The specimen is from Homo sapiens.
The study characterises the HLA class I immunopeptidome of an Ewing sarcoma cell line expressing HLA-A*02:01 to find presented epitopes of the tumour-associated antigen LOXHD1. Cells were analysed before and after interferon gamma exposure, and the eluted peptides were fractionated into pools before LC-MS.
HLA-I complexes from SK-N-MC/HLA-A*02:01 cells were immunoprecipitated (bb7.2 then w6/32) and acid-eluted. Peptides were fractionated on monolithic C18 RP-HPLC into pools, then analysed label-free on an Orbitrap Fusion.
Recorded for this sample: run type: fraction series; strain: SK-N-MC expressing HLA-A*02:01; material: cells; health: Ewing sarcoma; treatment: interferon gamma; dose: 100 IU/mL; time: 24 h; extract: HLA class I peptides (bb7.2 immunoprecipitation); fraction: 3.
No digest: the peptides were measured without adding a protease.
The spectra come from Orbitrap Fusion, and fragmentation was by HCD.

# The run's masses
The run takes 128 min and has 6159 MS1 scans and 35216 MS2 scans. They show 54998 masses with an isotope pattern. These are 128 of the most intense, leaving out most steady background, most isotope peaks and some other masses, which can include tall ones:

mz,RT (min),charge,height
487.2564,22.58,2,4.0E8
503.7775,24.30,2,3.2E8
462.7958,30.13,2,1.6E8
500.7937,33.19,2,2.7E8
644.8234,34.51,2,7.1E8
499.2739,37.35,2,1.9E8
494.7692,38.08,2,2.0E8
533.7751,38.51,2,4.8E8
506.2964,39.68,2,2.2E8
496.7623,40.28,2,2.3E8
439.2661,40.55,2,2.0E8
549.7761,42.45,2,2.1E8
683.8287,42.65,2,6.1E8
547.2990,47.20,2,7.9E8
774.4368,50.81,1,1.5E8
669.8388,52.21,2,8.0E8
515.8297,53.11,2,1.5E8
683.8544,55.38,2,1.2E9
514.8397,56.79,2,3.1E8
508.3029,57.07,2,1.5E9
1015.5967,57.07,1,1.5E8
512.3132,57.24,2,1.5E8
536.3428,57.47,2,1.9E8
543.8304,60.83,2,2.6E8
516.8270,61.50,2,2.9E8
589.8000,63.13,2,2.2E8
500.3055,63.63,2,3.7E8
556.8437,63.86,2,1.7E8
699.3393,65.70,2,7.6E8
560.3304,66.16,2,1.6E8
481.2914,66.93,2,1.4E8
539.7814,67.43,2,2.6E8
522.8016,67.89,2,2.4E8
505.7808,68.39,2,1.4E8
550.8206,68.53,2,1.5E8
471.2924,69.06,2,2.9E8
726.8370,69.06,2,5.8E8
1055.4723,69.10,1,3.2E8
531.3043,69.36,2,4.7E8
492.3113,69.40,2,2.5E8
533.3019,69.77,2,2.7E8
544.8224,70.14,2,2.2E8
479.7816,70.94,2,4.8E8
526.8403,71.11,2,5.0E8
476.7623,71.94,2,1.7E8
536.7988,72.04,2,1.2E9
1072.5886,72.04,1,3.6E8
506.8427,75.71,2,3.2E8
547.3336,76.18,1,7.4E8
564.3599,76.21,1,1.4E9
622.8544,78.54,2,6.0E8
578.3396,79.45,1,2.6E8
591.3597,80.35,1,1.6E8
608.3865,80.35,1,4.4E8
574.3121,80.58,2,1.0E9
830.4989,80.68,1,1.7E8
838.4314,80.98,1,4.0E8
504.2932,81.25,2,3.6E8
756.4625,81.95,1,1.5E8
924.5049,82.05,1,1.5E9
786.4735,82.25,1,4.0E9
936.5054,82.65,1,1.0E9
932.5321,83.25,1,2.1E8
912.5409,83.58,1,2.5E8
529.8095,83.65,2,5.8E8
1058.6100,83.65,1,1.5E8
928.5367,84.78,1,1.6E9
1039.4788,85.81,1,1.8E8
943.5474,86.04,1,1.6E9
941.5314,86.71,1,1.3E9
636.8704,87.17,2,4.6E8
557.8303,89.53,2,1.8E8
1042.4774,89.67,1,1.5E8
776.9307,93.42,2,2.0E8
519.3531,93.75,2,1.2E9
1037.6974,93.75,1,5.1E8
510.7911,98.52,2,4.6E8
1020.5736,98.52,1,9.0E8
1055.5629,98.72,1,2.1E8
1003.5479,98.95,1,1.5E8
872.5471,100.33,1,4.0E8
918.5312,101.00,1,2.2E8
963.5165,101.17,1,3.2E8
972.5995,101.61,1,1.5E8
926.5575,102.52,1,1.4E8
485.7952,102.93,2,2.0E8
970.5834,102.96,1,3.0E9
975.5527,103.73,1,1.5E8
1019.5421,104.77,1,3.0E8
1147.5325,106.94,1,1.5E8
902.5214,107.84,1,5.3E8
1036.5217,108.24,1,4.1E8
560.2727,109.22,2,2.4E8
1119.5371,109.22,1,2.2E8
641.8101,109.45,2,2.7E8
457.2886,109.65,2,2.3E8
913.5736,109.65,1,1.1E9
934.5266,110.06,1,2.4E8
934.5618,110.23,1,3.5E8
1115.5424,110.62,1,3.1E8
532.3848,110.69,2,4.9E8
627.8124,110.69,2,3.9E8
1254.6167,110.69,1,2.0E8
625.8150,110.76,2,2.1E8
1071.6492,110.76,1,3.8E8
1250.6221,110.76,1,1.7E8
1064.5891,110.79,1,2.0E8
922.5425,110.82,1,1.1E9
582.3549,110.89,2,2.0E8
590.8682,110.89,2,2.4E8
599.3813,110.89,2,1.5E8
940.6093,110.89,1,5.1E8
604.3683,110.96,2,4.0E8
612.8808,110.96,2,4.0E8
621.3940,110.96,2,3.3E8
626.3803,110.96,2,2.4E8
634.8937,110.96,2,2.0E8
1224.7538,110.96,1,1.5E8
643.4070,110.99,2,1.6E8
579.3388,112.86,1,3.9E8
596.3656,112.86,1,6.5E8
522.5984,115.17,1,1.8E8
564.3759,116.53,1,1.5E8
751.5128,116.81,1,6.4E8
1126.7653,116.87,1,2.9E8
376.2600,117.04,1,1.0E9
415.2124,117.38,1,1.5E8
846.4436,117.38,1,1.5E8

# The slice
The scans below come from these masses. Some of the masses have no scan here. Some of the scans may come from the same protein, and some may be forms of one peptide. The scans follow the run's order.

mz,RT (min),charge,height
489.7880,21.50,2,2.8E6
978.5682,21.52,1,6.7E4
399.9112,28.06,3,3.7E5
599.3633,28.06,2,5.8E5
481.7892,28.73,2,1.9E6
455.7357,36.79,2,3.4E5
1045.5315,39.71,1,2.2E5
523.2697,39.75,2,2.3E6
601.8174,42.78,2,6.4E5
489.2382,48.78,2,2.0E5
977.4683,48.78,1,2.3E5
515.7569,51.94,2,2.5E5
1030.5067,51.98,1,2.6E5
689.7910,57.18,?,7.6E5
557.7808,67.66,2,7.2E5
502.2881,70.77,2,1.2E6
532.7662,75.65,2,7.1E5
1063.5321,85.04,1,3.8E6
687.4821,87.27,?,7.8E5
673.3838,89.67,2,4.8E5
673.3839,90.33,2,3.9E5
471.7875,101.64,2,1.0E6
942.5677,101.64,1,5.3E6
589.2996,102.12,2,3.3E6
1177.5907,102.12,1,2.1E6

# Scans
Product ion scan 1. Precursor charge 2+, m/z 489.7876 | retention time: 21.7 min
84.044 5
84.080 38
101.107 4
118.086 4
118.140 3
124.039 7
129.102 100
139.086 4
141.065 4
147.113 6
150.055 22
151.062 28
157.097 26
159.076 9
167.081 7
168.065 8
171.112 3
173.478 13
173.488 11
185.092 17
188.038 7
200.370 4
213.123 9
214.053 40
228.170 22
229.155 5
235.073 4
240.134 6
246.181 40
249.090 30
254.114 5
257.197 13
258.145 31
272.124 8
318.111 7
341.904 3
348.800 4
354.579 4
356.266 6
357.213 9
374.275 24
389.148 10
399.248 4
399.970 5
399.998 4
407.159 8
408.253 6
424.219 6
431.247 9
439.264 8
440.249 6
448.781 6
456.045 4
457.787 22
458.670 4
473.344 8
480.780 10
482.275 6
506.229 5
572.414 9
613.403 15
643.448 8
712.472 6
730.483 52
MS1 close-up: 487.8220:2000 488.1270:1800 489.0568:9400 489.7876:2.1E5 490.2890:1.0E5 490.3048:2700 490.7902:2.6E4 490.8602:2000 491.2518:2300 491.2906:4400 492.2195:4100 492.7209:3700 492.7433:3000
Proposed peptides:
* TM[Oxidation]SAVVKKV (confidence 0.99)
Protein: DNA-directed RNA polymerase III subunit RPC3 (POLR3C, Q9BUI4)
Annotation: 118.086 (y1); 246.181 (y2); 374.275 (y3); 473.344 (y4); 572.414 (y5); 643.448 (y6); 730.483 (y7); 439.264 (y8^2+); 249.090 (b2); 407.159 (b4); 506.229 (b5); 431.247 (b8^2+); 228.170 (y2-H2O); 229.155 (y2-NH3); 356.266 (y3-H2O); 712.472 (y7-H2O); 185.092 (b2-CH4SO); 272.124 (b3-CH4SO); 318.111 (b3-H2O); 389.148 (b4-H2O); 457.787 (p-CH4SO^2+); 480.780 (p-H2O^2+); 240.134 (internal-SAV-H2O); 258.145 (internal-SAV); 357.213 (internal-SAVV); 84.080 (imm K-NH3); 101.107 (imm K)

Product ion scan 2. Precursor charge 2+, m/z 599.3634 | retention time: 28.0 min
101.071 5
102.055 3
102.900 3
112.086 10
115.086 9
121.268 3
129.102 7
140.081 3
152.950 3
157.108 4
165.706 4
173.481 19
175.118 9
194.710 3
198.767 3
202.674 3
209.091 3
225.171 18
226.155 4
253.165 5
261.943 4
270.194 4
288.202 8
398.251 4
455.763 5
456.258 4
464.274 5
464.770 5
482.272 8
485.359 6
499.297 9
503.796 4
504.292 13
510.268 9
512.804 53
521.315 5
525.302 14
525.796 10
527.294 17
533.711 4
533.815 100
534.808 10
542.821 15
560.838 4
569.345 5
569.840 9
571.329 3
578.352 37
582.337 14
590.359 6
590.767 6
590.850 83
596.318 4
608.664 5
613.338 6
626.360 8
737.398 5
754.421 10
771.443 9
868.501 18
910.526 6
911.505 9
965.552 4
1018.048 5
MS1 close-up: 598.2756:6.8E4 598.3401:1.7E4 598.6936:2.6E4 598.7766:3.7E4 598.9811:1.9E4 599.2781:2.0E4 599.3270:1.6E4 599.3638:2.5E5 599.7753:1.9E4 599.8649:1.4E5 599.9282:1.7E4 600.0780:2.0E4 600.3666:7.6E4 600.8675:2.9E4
Proposed peptides:
* RLQEVQRRL (confidence 0.99)
Protein: Pleckstrin homology domain-containing family G member 2 (PLEKHG2, Q9H7P9)
Annotation: 288.202 (y2); 464.770 (y7^2+); 521.315 (y8^2+); 270.194 (b2); 398.251 (b3); 527.294 (b4); 626.360 (b5); 754.421 (b6); 910.526 (b7); 455.763 (b7^2+); 533.815 (b8^2+); 911.505 (y7-NH3); 456.258 (y7-NH3^2+); 512.804 (y8-NH3^2+); 253.165 (b2-NH3); 510.268 (b4-NH3); 737.398 (b6-NH3); 525.302 (b8-NH3^2+); 499.297 (a4); 590.359 (p-H2O^2+); 590.850 (p-NH3^2+); 101.071 (imm Q); 102.055 (imm E); 112.086 (imm R-NH3)

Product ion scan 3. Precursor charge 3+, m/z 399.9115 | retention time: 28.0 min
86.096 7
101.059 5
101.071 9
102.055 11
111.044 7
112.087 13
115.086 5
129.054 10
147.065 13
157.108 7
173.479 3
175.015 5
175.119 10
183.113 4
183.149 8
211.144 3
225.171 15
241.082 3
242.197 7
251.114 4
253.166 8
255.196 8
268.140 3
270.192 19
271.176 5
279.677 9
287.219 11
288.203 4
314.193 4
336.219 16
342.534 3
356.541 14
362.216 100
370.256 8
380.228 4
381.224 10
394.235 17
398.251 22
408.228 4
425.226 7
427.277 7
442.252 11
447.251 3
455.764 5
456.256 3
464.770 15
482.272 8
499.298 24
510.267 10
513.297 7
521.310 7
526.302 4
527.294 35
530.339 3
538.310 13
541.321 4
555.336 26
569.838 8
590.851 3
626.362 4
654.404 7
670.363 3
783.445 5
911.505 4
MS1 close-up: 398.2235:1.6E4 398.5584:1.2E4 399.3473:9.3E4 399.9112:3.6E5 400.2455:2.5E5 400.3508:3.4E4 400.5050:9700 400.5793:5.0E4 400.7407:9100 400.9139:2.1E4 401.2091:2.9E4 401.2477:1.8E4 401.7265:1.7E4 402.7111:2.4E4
Same neutral mass as scan 2, at another charge and at about the same time. The peaks in common include scan 2's b2, b3, b4, b5, b7^2+, y2, y7^2+ and y8^2+.
Proposed peptides:
* RLQEVQRRL (confidence 0.99)
Protein: Pleckstrin homology domain-containing family G member 2 (PLEKHG2, Q9H7P9)
Annotation: 288.203 (y2); 336.219 (y5^2+); 464.770 (y7^2+); 521.310 (y8^2+); 270.192 (b2); 398.251 (b3); 527.294 (b4); 626.362 (b5); 455.764 (b7^2+); 271.176 (y2-NH3); 427.277 (y3-NH3); 555.336 (y4-NH3); 654.404 (y5-NH3); 783.445 (y6-NH3); 911.505 (y7-NH3); 456.256 (y7-NH3^2+); 253.166 (b2-NH3); 381.224 (b3-NH3); 510.267 (b4-NH3); 447.251 (b7-NH3^2+); 242.197 (a2); 370.256 (a3); 499.298 (a4); 394.235 (p-NH3^3+); 86.096 (imm L/I); 101.071 (imm Q); 102.055 (imm E); 112.087 (imm R-NH3)

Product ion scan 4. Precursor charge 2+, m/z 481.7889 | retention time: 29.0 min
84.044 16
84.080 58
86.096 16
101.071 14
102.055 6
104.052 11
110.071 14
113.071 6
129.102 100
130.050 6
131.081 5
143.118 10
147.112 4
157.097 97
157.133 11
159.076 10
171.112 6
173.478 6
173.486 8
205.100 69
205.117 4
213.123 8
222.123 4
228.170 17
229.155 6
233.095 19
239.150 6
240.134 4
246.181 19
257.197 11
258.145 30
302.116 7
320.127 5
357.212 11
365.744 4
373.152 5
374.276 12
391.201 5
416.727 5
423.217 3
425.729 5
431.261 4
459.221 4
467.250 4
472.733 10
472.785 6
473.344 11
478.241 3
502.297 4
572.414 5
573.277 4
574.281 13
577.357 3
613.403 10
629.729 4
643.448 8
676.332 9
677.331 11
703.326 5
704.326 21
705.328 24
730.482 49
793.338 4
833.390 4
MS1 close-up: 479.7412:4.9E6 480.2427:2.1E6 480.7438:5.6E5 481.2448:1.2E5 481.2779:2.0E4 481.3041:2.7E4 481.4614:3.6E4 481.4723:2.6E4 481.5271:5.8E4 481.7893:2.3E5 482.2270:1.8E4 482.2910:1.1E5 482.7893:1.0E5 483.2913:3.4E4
Against scan 1, the neutral mass is about 16.00 Da lighter. Recurring here: that scan's y2, y3, y4, y5, y6 and y7. Shifted by that mass, divided by the ion's charge: scan 1's b2 to 233.095, y8^2+ to 431.261.
Proposed peptides:
* TMSAVVKKV (confidence 0.99)
Protein: DNA-directed RNA polymerase III subunit RPC3 (POLR3C, Q9BUI4)
Annotation: 246.181 (y2); 374.276 (y3); 473.344 (y4); 572.414 (y5); 643.448 (y6); 730.482 (y7); 365.744 (y7^2+); 431.261 (y8^2+); 233.095 (b2); 320.127 (b3); 228.170 (y2-H2O); 229.155 (y2-NH3); 302.116 (b3-H2O); 373.152 (b4-H2O); 205.100 (a2); 472.785 (p-H2O^2+); 240.134 (internal-SAV-H2O); 258.145 (internal-SAV); 357.212 (internal-SAVV); 84.080 (imm K-NH3); 104.052 (imm M)

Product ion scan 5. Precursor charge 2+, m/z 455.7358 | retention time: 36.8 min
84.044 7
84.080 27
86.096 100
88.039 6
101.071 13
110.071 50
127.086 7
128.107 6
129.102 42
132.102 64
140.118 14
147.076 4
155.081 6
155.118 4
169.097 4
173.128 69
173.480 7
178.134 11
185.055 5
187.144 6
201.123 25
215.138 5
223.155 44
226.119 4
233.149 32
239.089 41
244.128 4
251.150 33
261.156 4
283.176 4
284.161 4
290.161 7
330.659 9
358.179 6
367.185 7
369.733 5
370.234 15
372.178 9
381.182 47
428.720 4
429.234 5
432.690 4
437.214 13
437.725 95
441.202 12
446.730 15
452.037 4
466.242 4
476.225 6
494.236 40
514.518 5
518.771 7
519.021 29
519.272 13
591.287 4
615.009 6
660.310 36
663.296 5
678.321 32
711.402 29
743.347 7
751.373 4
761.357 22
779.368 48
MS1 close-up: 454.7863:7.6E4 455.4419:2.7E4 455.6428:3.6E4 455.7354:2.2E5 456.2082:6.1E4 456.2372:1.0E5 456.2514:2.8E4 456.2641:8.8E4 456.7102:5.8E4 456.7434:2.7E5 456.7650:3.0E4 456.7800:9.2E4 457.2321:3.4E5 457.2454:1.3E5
Proposed peptides:
* HIGEGPSTI (confidence 0.99)
Protein: TBC1 domain family member 4 (TBC1D4, O60343)
Annotation: 132.102 (y1); 233.149 (y2); 251.150 (b2); 437.214 (b4); 494.236 (b5); 591.287 (b6); 678.321 (b7); 779.368 (b8); 215.138 (y2-H2O); 290.161 (b3-H2O); 476.225 (b5-H2O); 330.659 (b7-H2O^2+); 761.357 (b8-H2O); 381.182 (b8-H2O^2+); 223.155 (a2); 466.242 (a5); 751.373 (a8); 446.730 (p-H2O^2+); 127.086 (internal-GP-CO); 155.081 (internal-GP); 84.044 (imm E-H2O); 86.096 (imm L/I); 110.071 (imm H)

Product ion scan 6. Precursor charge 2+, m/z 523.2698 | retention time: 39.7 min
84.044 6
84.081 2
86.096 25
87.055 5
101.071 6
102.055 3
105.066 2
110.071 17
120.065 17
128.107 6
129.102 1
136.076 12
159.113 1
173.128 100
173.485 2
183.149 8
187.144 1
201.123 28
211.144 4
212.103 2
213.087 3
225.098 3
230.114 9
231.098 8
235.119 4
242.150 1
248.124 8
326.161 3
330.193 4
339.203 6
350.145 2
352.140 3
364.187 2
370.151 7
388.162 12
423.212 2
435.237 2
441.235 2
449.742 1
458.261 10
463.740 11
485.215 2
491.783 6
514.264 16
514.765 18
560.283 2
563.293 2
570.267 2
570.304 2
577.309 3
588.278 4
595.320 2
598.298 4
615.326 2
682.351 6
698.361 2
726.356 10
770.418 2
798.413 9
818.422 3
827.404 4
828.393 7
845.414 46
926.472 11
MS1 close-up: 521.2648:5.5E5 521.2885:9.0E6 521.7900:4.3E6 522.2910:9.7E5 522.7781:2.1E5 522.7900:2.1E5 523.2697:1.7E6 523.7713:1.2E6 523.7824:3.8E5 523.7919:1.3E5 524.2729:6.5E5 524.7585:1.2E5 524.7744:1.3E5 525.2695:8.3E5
Proposed peptides:
* SIYSHPIQT (confidence 0.99)
Protein: La-related protein 4 (LARP4, Q71RC2)
Annotation: 120.065 (y1); 248.124 (y2); 458.261 (y4); 595.320 (y5); 682.351 (y6); 845.414 (y7); 423.212 (y7^2+); 201.123 (b2); 364.187 (b3); 588.278 (b5); 798.413 (b7); 926.472 (b8); 463.740 (b8^2+); 102.055 (y1-H2O); 230.114 (y2-H2O); 231.098 (y2-NH3); 441.235 (y4-NH3); 577.309 (y5-H2O); 827.404 (y7-H2O); 828.393 (y7-NH3); 570.267 (b5-H2O); 173.128 (a2); 560.283 (a5); 770.418 (a7); 514.264 (p-H2O^2+); 183.149 (internal-PI-CO); 211.144 (internal-PI); 225.098 (internal-SH); 235.119 (internal-HP); 242.150 (internal-IQ); 339.203 (internal-PIQ); 370.151 (internal-YSH-H2O); 388.162 (internal-YSH); 435.237 (internal-SHPI); 485.215 (internal-YSHP); 84.044 (imm Q-NH3); 86.096 (imm L/I); 101.071 (imm Q); 110.071 (imm H); 136.076 (imm Y); 514.765 (p-H2O^2+ 13C)

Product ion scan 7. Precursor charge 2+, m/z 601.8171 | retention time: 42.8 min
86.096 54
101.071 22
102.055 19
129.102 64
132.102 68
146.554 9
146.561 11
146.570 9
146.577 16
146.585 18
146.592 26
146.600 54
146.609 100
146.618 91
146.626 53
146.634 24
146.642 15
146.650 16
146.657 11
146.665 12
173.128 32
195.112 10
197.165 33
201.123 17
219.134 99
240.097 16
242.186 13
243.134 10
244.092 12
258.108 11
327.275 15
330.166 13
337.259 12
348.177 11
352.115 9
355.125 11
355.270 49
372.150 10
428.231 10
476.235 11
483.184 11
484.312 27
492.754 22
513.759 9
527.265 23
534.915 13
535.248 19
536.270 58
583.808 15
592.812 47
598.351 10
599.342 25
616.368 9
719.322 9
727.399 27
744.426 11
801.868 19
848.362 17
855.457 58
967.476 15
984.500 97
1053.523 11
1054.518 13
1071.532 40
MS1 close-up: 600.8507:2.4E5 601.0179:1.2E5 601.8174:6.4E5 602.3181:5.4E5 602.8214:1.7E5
Proposed peptides:
* KIIEDQQESL (confidence 0.99)
Protein: Lupus La protein (SSB, P05455)
Annotation: 132.102 (y1); 219.134 (y2); 348.177 (y3); 476.235 (y4); 719.322 (y6); 848.362 (y7); 242.186 (b2); 355.270 (b3); 484.312 (b4); 599.342 (b5); 727.399 (b6); 855.457 (b7); 428.231 (b7^2+); 984.500 (b8); 492.754 (b8^2+); 1071.532 (b9); 536.270 (b9^2+); 201.123 (y2-H2O); 330.166 (y3-H2O); 337.259 (b3-H2O); 967.476 (b8-NH3); 1053.523 (b9-H2O); 527.265 (b9-H2O^2+); 327.275 (a3); 592.812 (p-H2O^2+); 240.097 (internal-QE-H2O); 243.134 (internal-IE); 244.092 (internal-DQ); 258.108 (internal-QE); 372.150 (internal-DQQ); 86.096 (imm L/I); 101.071 (imm Q); 102.055 (imm E); 1054.518 (b9-H2O 13C)

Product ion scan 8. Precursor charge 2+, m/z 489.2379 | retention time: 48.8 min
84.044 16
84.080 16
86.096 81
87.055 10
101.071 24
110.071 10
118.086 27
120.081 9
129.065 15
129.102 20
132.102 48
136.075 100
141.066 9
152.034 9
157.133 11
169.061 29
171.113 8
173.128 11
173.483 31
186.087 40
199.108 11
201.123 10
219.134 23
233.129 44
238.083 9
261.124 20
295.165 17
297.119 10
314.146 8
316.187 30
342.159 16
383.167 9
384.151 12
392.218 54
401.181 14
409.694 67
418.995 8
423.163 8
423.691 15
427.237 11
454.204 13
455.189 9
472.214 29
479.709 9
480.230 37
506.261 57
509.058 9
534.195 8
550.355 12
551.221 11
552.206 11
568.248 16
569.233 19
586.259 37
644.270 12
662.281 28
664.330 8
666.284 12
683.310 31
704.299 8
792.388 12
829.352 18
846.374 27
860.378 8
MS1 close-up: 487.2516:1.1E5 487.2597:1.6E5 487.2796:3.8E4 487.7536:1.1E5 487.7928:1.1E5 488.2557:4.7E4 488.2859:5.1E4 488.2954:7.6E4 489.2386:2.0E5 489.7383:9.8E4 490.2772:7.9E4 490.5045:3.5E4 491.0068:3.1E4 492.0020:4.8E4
Proposed peptides:
* GQQGTNPYL (confidence 0.99)
Protein: Poly [ADP-ribose] polymerase tankyrase-1 (TNKS, O95271)
Annotation: 132.102 (y1); 295.165 (y2); 392.218 (y3); 506.261 (y4); 664.330 (y6); 792.388 (y7); 186.087 (b2); 314.146 (b3); 472.214 (b5); 586.259 (b6); 683.310 (b7); 846.374 (b8); 169.061 (b2-NH3); 297.119 (b3-NH3); 454.204 (b5-H2O); 455.189 (b5-NH3); 568.248 (b6-H2O); 569.233 (b6-NH3); 666.284 (b7-NH3); 829.352 (b8-NH3); 480.230 (p-H2O^2+); 233.129 (internal-PY-CO); 261.124 (internal-PY); 401.181 (internal-QGTN); 84.044 (imm Q-NH3); 86.096 (imm L/I); 87.055 (imm N); 101.071 (imm Q); 136.075 (imm Y)

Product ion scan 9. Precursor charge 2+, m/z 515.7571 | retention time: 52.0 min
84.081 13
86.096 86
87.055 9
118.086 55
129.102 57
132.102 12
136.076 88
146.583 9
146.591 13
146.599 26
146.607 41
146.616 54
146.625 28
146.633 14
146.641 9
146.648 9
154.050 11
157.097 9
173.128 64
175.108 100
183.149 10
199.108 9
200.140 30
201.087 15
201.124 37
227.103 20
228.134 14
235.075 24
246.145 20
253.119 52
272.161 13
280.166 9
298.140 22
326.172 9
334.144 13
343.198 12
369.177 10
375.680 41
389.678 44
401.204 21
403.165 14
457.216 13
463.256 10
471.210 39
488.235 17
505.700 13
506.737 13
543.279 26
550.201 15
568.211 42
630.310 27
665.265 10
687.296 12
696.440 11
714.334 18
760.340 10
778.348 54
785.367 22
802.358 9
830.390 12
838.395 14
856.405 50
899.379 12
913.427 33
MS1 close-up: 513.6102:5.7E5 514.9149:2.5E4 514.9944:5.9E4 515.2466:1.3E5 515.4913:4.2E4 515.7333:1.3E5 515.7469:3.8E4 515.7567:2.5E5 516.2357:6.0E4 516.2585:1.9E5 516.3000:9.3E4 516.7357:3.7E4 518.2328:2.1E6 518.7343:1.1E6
Proposed peptides:
* SLAESPEAAGV (confidence 0.99)
Protein: Poly [ADP-ribose] polymerase tankyrase-1 (TNKS, O95271)
Annotation: 118.086 (y1); 175.108 (y2); 246.145 (y3); 543.279 (y6); 630.310 (y7); 830.390 (y9); 201.124 (b2); 272.161 (b3); 401.204 (b4); 488.235 (b5); 714.334 (b7); 785.367 (b8); 856.405 (b9); 913.427 (b10); 157.097 (y2-H2O); 228.134 (y3-H2O); 838.395 (b9-H2O); 173.128 (a2); 298.140 (internal-PEA); 369.177 (internal-PEAA); 86.096 (imm L/I)

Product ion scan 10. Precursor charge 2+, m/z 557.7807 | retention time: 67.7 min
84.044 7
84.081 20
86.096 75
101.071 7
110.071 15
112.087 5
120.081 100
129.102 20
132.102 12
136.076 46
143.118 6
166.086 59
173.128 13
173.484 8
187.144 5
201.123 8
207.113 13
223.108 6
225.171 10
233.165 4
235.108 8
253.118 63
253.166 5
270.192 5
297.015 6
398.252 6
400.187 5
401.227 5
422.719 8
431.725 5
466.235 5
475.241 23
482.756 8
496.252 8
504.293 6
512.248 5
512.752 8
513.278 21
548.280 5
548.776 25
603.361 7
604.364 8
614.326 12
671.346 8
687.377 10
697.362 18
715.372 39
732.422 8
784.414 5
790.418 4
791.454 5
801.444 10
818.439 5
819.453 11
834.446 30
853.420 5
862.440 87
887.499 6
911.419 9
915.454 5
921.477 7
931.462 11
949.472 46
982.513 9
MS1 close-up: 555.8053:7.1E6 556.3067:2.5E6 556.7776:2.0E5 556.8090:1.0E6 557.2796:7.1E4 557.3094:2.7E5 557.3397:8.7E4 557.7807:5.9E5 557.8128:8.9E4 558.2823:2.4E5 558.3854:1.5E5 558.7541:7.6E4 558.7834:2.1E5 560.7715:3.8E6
Proposed peptides:
* RLQDTTFSF (confidence 0.99)
Protein: Mitochondrial import receptor subunit TOM40B (TOMM40L, Q969M1)
Annotation: 166.086 (y1); 253.118 (y2); 400.187 (y3); 270.192 (b2); 398.252 (b3); 513.278 (b4); 614.326 (b5); 715.372 (b6); 862.440 (b7); 431.725 (b7^2+); 949.472 (b8); 475.241 (b8^2+); 235.108 (y2-H2O); 253.166 (b2-NH3); 496.252 (b4-NH3); 697.362 (b6-H2O); 422.719 (b7-H2O^2+); 931.462 (b8-H2O); 466.235 (b8-H2O^2+); 687.377 (a6); 834.446 (a7); 921.477 (a8); 548.776 (p-H2O^2+); 84.044 (imm Q-NH3); 86.096 (imm L/I); 101.071 (imm Q); 112.087 (imm R-NH3); 120.081 (imm F)

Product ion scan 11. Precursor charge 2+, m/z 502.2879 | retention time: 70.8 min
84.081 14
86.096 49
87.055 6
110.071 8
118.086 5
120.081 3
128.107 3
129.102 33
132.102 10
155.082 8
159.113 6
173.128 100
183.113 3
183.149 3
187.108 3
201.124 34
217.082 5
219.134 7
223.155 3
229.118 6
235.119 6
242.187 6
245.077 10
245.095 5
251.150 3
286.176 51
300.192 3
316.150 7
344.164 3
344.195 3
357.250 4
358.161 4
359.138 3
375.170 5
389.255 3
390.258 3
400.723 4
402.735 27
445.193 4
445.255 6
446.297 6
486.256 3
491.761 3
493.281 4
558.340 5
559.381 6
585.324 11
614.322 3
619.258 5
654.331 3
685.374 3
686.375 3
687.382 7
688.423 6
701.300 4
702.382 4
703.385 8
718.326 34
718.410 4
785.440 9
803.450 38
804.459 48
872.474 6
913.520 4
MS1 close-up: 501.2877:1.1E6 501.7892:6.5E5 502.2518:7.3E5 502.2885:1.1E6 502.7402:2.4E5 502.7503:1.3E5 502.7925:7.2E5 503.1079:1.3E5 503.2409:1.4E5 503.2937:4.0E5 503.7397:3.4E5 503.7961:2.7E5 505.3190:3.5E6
Proposed peptides:
* SLDELKVSI (confidence 0.99)
Protein: F-BAR domain only protein 2 (FCHO2, Q0JRZ9)
Annotation: 132.102 (y1); 219.134 (y2); 446.297 (y4); 559.381 (y5); 688.423 (y6); 803.450 (y7); 201.124 (b2); 316.150 (b3); 445.193 (b4); 686.375 (b6); 785.440 (b7); 872.474 (b8); 300.192 (y3-H2O); 183.113 (b2-H2O); 173.128 (a2); 493.281 (p-H2O^2+); 159.113 (internal-VS-CO); 187.108 (internal-VS); 217.082 (internal-DE-CO); 229.118 (internal-LD); 242.187 (internal-LK); 245.077 (internal-DE); 358.161 (internal-LDE); 486.256 (internal-DELK); 84.081 (imm K-NH3); 86.096 (imm L/I)

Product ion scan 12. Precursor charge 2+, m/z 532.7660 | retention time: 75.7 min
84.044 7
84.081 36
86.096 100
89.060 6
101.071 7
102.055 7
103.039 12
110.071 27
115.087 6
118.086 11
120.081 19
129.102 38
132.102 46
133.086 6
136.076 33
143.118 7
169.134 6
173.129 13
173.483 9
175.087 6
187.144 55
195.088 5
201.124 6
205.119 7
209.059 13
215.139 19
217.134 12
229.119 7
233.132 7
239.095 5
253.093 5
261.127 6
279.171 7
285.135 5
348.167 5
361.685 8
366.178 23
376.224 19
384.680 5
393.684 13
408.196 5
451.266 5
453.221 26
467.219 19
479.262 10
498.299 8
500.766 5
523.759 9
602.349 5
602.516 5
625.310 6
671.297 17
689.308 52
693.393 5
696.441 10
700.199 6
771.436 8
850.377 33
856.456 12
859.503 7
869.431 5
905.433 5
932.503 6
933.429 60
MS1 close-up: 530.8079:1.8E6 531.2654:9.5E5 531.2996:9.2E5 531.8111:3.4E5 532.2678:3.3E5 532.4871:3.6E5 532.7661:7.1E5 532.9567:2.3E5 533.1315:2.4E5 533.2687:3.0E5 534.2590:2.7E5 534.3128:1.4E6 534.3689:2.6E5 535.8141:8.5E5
Proposed peptides:
* M[Oxidation]LFHGSPFI (confidence 0.99)
Protein: Poly [ADP-ribose] polymerase tankyrase-1 (TNKS, O95271)
Annotation: 132.102 (y1); 279.171 (y2); 376.224 (y3); 261.127 (b2); 408.196 (b3); 689.308 (b6); 393.684 (b7^2+); 933.429 (b8); 467.219 (b8^2+); 625.310 (b6-CH4SO); 671.297 (b6-H2O); 384.680 (b7-H2O^2+); 869.431 (b8-CH4SO); 233.132 (a2); 905.433 (a8); 500.766 (p-CH4SO^2+); 523.759 (p-H2O^2+); 195.088 (internal-HG); 285.135 (internal-FH); 86.096 (imm L/I); 110.071 (imm H); 120.081 (imm F)

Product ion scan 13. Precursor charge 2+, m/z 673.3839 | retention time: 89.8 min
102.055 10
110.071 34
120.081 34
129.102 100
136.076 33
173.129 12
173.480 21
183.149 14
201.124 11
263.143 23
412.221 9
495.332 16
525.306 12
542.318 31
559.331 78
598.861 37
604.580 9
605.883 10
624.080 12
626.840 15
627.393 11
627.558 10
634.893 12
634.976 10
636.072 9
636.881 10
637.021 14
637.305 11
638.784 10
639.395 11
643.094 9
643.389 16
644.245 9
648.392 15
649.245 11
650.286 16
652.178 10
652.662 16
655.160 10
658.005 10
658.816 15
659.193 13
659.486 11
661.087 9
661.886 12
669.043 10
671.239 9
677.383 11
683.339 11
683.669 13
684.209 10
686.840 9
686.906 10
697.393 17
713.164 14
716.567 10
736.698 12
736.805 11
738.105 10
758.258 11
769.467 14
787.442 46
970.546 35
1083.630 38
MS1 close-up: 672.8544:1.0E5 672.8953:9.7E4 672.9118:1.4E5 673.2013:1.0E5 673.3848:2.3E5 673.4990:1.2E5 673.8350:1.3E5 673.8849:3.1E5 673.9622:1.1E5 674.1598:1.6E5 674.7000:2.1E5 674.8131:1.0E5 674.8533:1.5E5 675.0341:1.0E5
Proposed peptides:
* KM[Oxidation]LGIPISNILM (confidence 0.90)
Protein: Interferon-induced protein 44-like (IFI44L, Q53G44)
Annotation: 263.143 (y2); 787.442 (y7); 559.331 (b5); 769.467 (b7); 970.546 (b9); 1083.630 (b10); 542.318 (b10^2+); 598.861 (b11^2+); 495.332 (b5-CH4SO); 412.221 (internal-PISN); 525.306 (internal-PISNI)

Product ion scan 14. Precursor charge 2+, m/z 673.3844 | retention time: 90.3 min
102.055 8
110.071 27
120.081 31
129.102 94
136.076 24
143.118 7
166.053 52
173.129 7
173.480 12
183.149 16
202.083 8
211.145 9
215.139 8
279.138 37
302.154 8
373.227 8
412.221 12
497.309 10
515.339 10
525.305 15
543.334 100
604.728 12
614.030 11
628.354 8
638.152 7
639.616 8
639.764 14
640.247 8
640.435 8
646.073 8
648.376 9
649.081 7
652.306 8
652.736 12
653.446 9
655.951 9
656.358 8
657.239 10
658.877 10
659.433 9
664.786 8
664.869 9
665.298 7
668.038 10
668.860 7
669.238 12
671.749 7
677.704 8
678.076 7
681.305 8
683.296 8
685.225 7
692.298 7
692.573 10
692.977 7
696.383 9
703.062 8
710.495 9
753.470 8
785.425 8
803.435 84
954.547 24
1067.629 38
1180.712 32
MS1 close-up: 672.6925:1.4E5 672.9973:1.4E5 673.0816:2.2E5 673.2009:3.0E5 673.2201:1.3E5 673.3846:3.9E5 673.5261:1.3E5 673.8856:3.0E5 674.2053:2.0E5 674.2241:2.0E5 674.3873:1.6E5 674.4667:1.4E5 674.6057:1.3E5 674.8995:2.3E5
Proposed peptides:
* KMLGIPISNILM[Oxidation] (confidence 0.99)
Protein: Interferon-induced protein 44-like (IFI44L, Q53G44)
Annotation: 166.053 (y1); 279.138 (y2); 803.435 (y7); 373.227 (b3); 543.334 (b5); 753.470 (b7); 954.547 (b9); 1067.629 (b10); 1180.712 (b11); 102.055 (y1-CH4SO); 215.139 (y2-CH4SO); 785.425 (y7-H2O); 515.339 (a5); 664.869 (p-NH3^2+); 183.149 (internal-IP-CO); 202.083 (internal-SN); 211.145 (internal-IP); 302.154 (internal-MLG); 412.221 (internal-PISN); 525.305 (internal-PISNI)

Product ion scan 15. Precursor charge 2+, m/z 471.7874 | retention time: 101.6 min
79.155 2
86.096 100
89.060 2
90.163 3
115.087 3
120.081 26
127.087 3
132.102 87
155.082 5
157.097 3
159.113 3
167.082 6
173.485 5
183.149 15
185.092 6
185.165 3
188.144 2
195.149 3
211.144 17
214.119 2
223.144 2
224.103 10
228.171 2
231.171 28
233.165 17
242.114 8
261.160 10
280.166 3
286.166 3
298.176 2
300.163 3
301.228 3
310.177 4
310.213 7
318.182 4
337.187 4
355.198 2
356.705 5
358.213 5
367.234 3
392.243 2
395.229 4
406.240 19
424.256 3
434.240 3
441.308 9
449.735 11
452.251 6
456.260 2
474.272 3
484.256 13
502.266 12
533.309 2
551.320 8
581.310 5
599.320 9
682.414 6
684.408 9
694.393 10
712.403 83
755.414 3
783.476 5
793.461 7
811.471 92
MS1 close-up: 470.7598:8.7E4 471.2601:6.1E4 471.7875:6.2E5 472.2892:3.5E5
Proposed peptides:
* FLGPSPLVI (confidence 0.99)
Protein: Plexin-B2 (PLXNB2, O15031)
Annotation: 132.102 (y1); 231.171 (y2); 441.308 (y4); 682.414 (y7); 261.160 (b2); 318.182 (b3); 502.266 (b5); 599.320 (b6); 712.403 (b7); 811.471 (b8); 484.256 (b5-H2O); 581.310 (b6-H2O); 694.393 (b7-H2O); 793.461 (b8-H2O); 233.165 (a2); 474.272 (a5); 684.408 (a7); 783.476 (a8); 127.087 (internal-GP-CO); 155.082 (internal-GP); 157.097 (internal-PS-CO); 167.082 (internal-PS-H2O); 183.149 (internal-PL-CO); 185.092 (internal-PS); 211.144 (internal-PL); 224.103 (internal-GPS-H2O); 242.114 (internal-GPS); 280.166 (internal-SPL-H2O); 298.176 (internal-SPL); 310.213 (internal-PLV); 355.198 (internal-LGPS); 395.229 (internal-PSPL); 86.096 (imm L/I); 120.081 (imm F)

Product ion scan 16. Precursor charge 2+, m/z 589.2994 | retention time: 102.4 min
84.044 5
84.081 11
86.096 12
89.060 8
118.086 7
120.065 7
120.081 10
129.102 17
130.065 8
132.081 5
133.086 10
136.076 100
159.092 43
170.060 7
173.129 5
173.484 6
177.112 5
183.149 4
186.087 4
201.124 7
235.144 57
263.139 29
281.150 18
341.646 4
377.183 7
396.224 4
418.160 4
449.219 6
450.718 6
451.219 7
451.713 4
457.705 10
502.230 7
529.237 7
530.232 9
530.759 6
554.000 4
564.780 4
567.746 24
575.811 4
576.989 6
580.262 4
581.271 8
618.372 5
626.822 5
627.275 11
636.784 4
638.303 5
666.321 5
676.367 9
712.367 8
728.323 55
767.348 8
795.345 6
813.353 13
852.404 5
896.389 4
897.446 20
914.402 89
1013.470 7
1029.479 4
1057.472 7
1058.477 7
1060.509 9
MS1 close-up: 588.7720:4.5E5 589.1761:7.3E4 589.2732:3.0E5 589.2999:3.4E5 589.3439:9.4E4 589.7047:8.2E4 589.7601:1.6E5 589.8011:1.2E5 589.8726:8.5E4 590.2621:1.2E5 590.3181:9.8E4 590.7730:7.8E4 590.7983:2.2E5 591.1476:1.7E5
Proposed peptides:
* VTWDPLGQYV (confidence 0.99)
Protein: Chromatin assembly factor 1 subunit B (CHAF1B, Q13112)
Annotation: 118.086 (y1); 281.150 (y2); 676.367 (y6); 201.124 (b2); 502.230 (b4); 712.367 (b6); 897.446 (b8); 1060.509 (b9); 263.139 (y2-H2O); 581.271 (b5-H2O); 173.129 (a2); 396.224 (internal-PLGQ); 84.044 (imm Q-NH3); 86.096 (imm L/I); 136.076 (imm Y); 159.092 (imm W)

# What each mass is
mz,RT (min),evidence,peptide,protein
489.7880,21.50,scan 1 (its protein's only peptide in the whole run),TM[Oxidation]SAVVKKV,POLR3C (rests on one peptide)
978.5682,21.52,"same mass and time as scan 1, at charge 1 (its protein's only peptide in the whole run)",TM[Oxidation]SAVVKKV,POLR3C (rests on one peptide)
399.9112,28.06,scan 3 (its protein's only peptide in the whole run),RLQEVQRRL,PLEKHG2 (rests on one peptide)
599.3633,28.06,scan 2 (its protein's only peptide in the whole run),RLQEVQRRL,PLEKHG2 (rests on one peptide)
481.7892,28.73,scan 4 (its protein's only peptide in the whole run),TMSAVVKKV,POLR3C (rests on one peptide)
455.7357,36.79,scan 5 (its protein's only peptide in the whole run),HIGEGPSTI,TBC1D4 (rests on one peptide)
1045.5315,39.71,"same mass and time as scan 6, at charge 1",SIYSHPIQT,LARP4
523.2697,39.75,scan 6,SIYSHPIQT,LARP4
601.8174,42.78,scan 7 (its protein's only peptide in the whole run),KIIEDQQESL,SSB (rests on one peptide)
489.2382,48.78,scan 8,GQQGTNPYL,TNKS
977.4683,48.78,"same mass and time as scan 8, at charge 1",GQQGTNPYL,TNKS
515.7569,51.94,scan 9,SLAESPEAAGV,TNKS
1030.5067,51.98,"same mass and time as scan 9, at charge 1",SLAESPEAAGV,TNKS
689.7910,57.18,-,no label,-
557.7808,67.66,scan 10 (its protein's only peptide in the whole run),RLQDTTFSF,TOMM40L (rests on one peptide)
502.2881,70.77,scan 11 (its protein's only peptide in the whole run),SLDELKVSI,FCHO2 (rests on one peptide)
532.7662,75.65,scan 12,M[Oxidation]LFHGSPFI,TNKS
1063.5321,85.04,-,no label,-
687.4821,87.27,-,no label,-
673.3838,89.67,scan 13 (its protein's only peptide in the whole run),KM[Oxidation]LGIPISNILM,IFI44L (rests on one peptide)
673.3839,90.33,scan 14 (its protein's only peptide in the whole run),KMLGIPISNILM[Oxidation],IFI44L (rests on one peptide)
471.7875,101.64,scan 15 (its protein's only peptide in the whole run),FLGPSPLVI,PLXNB2 (rests on one peptide)
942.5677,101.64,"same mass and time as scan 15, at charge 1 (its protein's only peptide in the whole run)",FLGPSPLVI,PLXNB2 (rests on one peptide)
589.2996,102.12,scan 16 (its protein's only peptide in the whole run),VTWDPLGQYV,CHAF1B (rests on one peptide)
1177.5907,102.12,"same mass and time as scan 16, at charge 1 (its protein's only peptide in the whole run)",VTWDPLGQYV,CHAF1B (rests on one peptide)

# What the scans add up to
- Scans 8, 9 and 12: 3 peptides of Poly [ADP-ribose] polymerase tankyrase-1 (TNKS, O95271). These scans cover residues 149-159, 1089-1097 and 1181-1189 of its 1327 residues.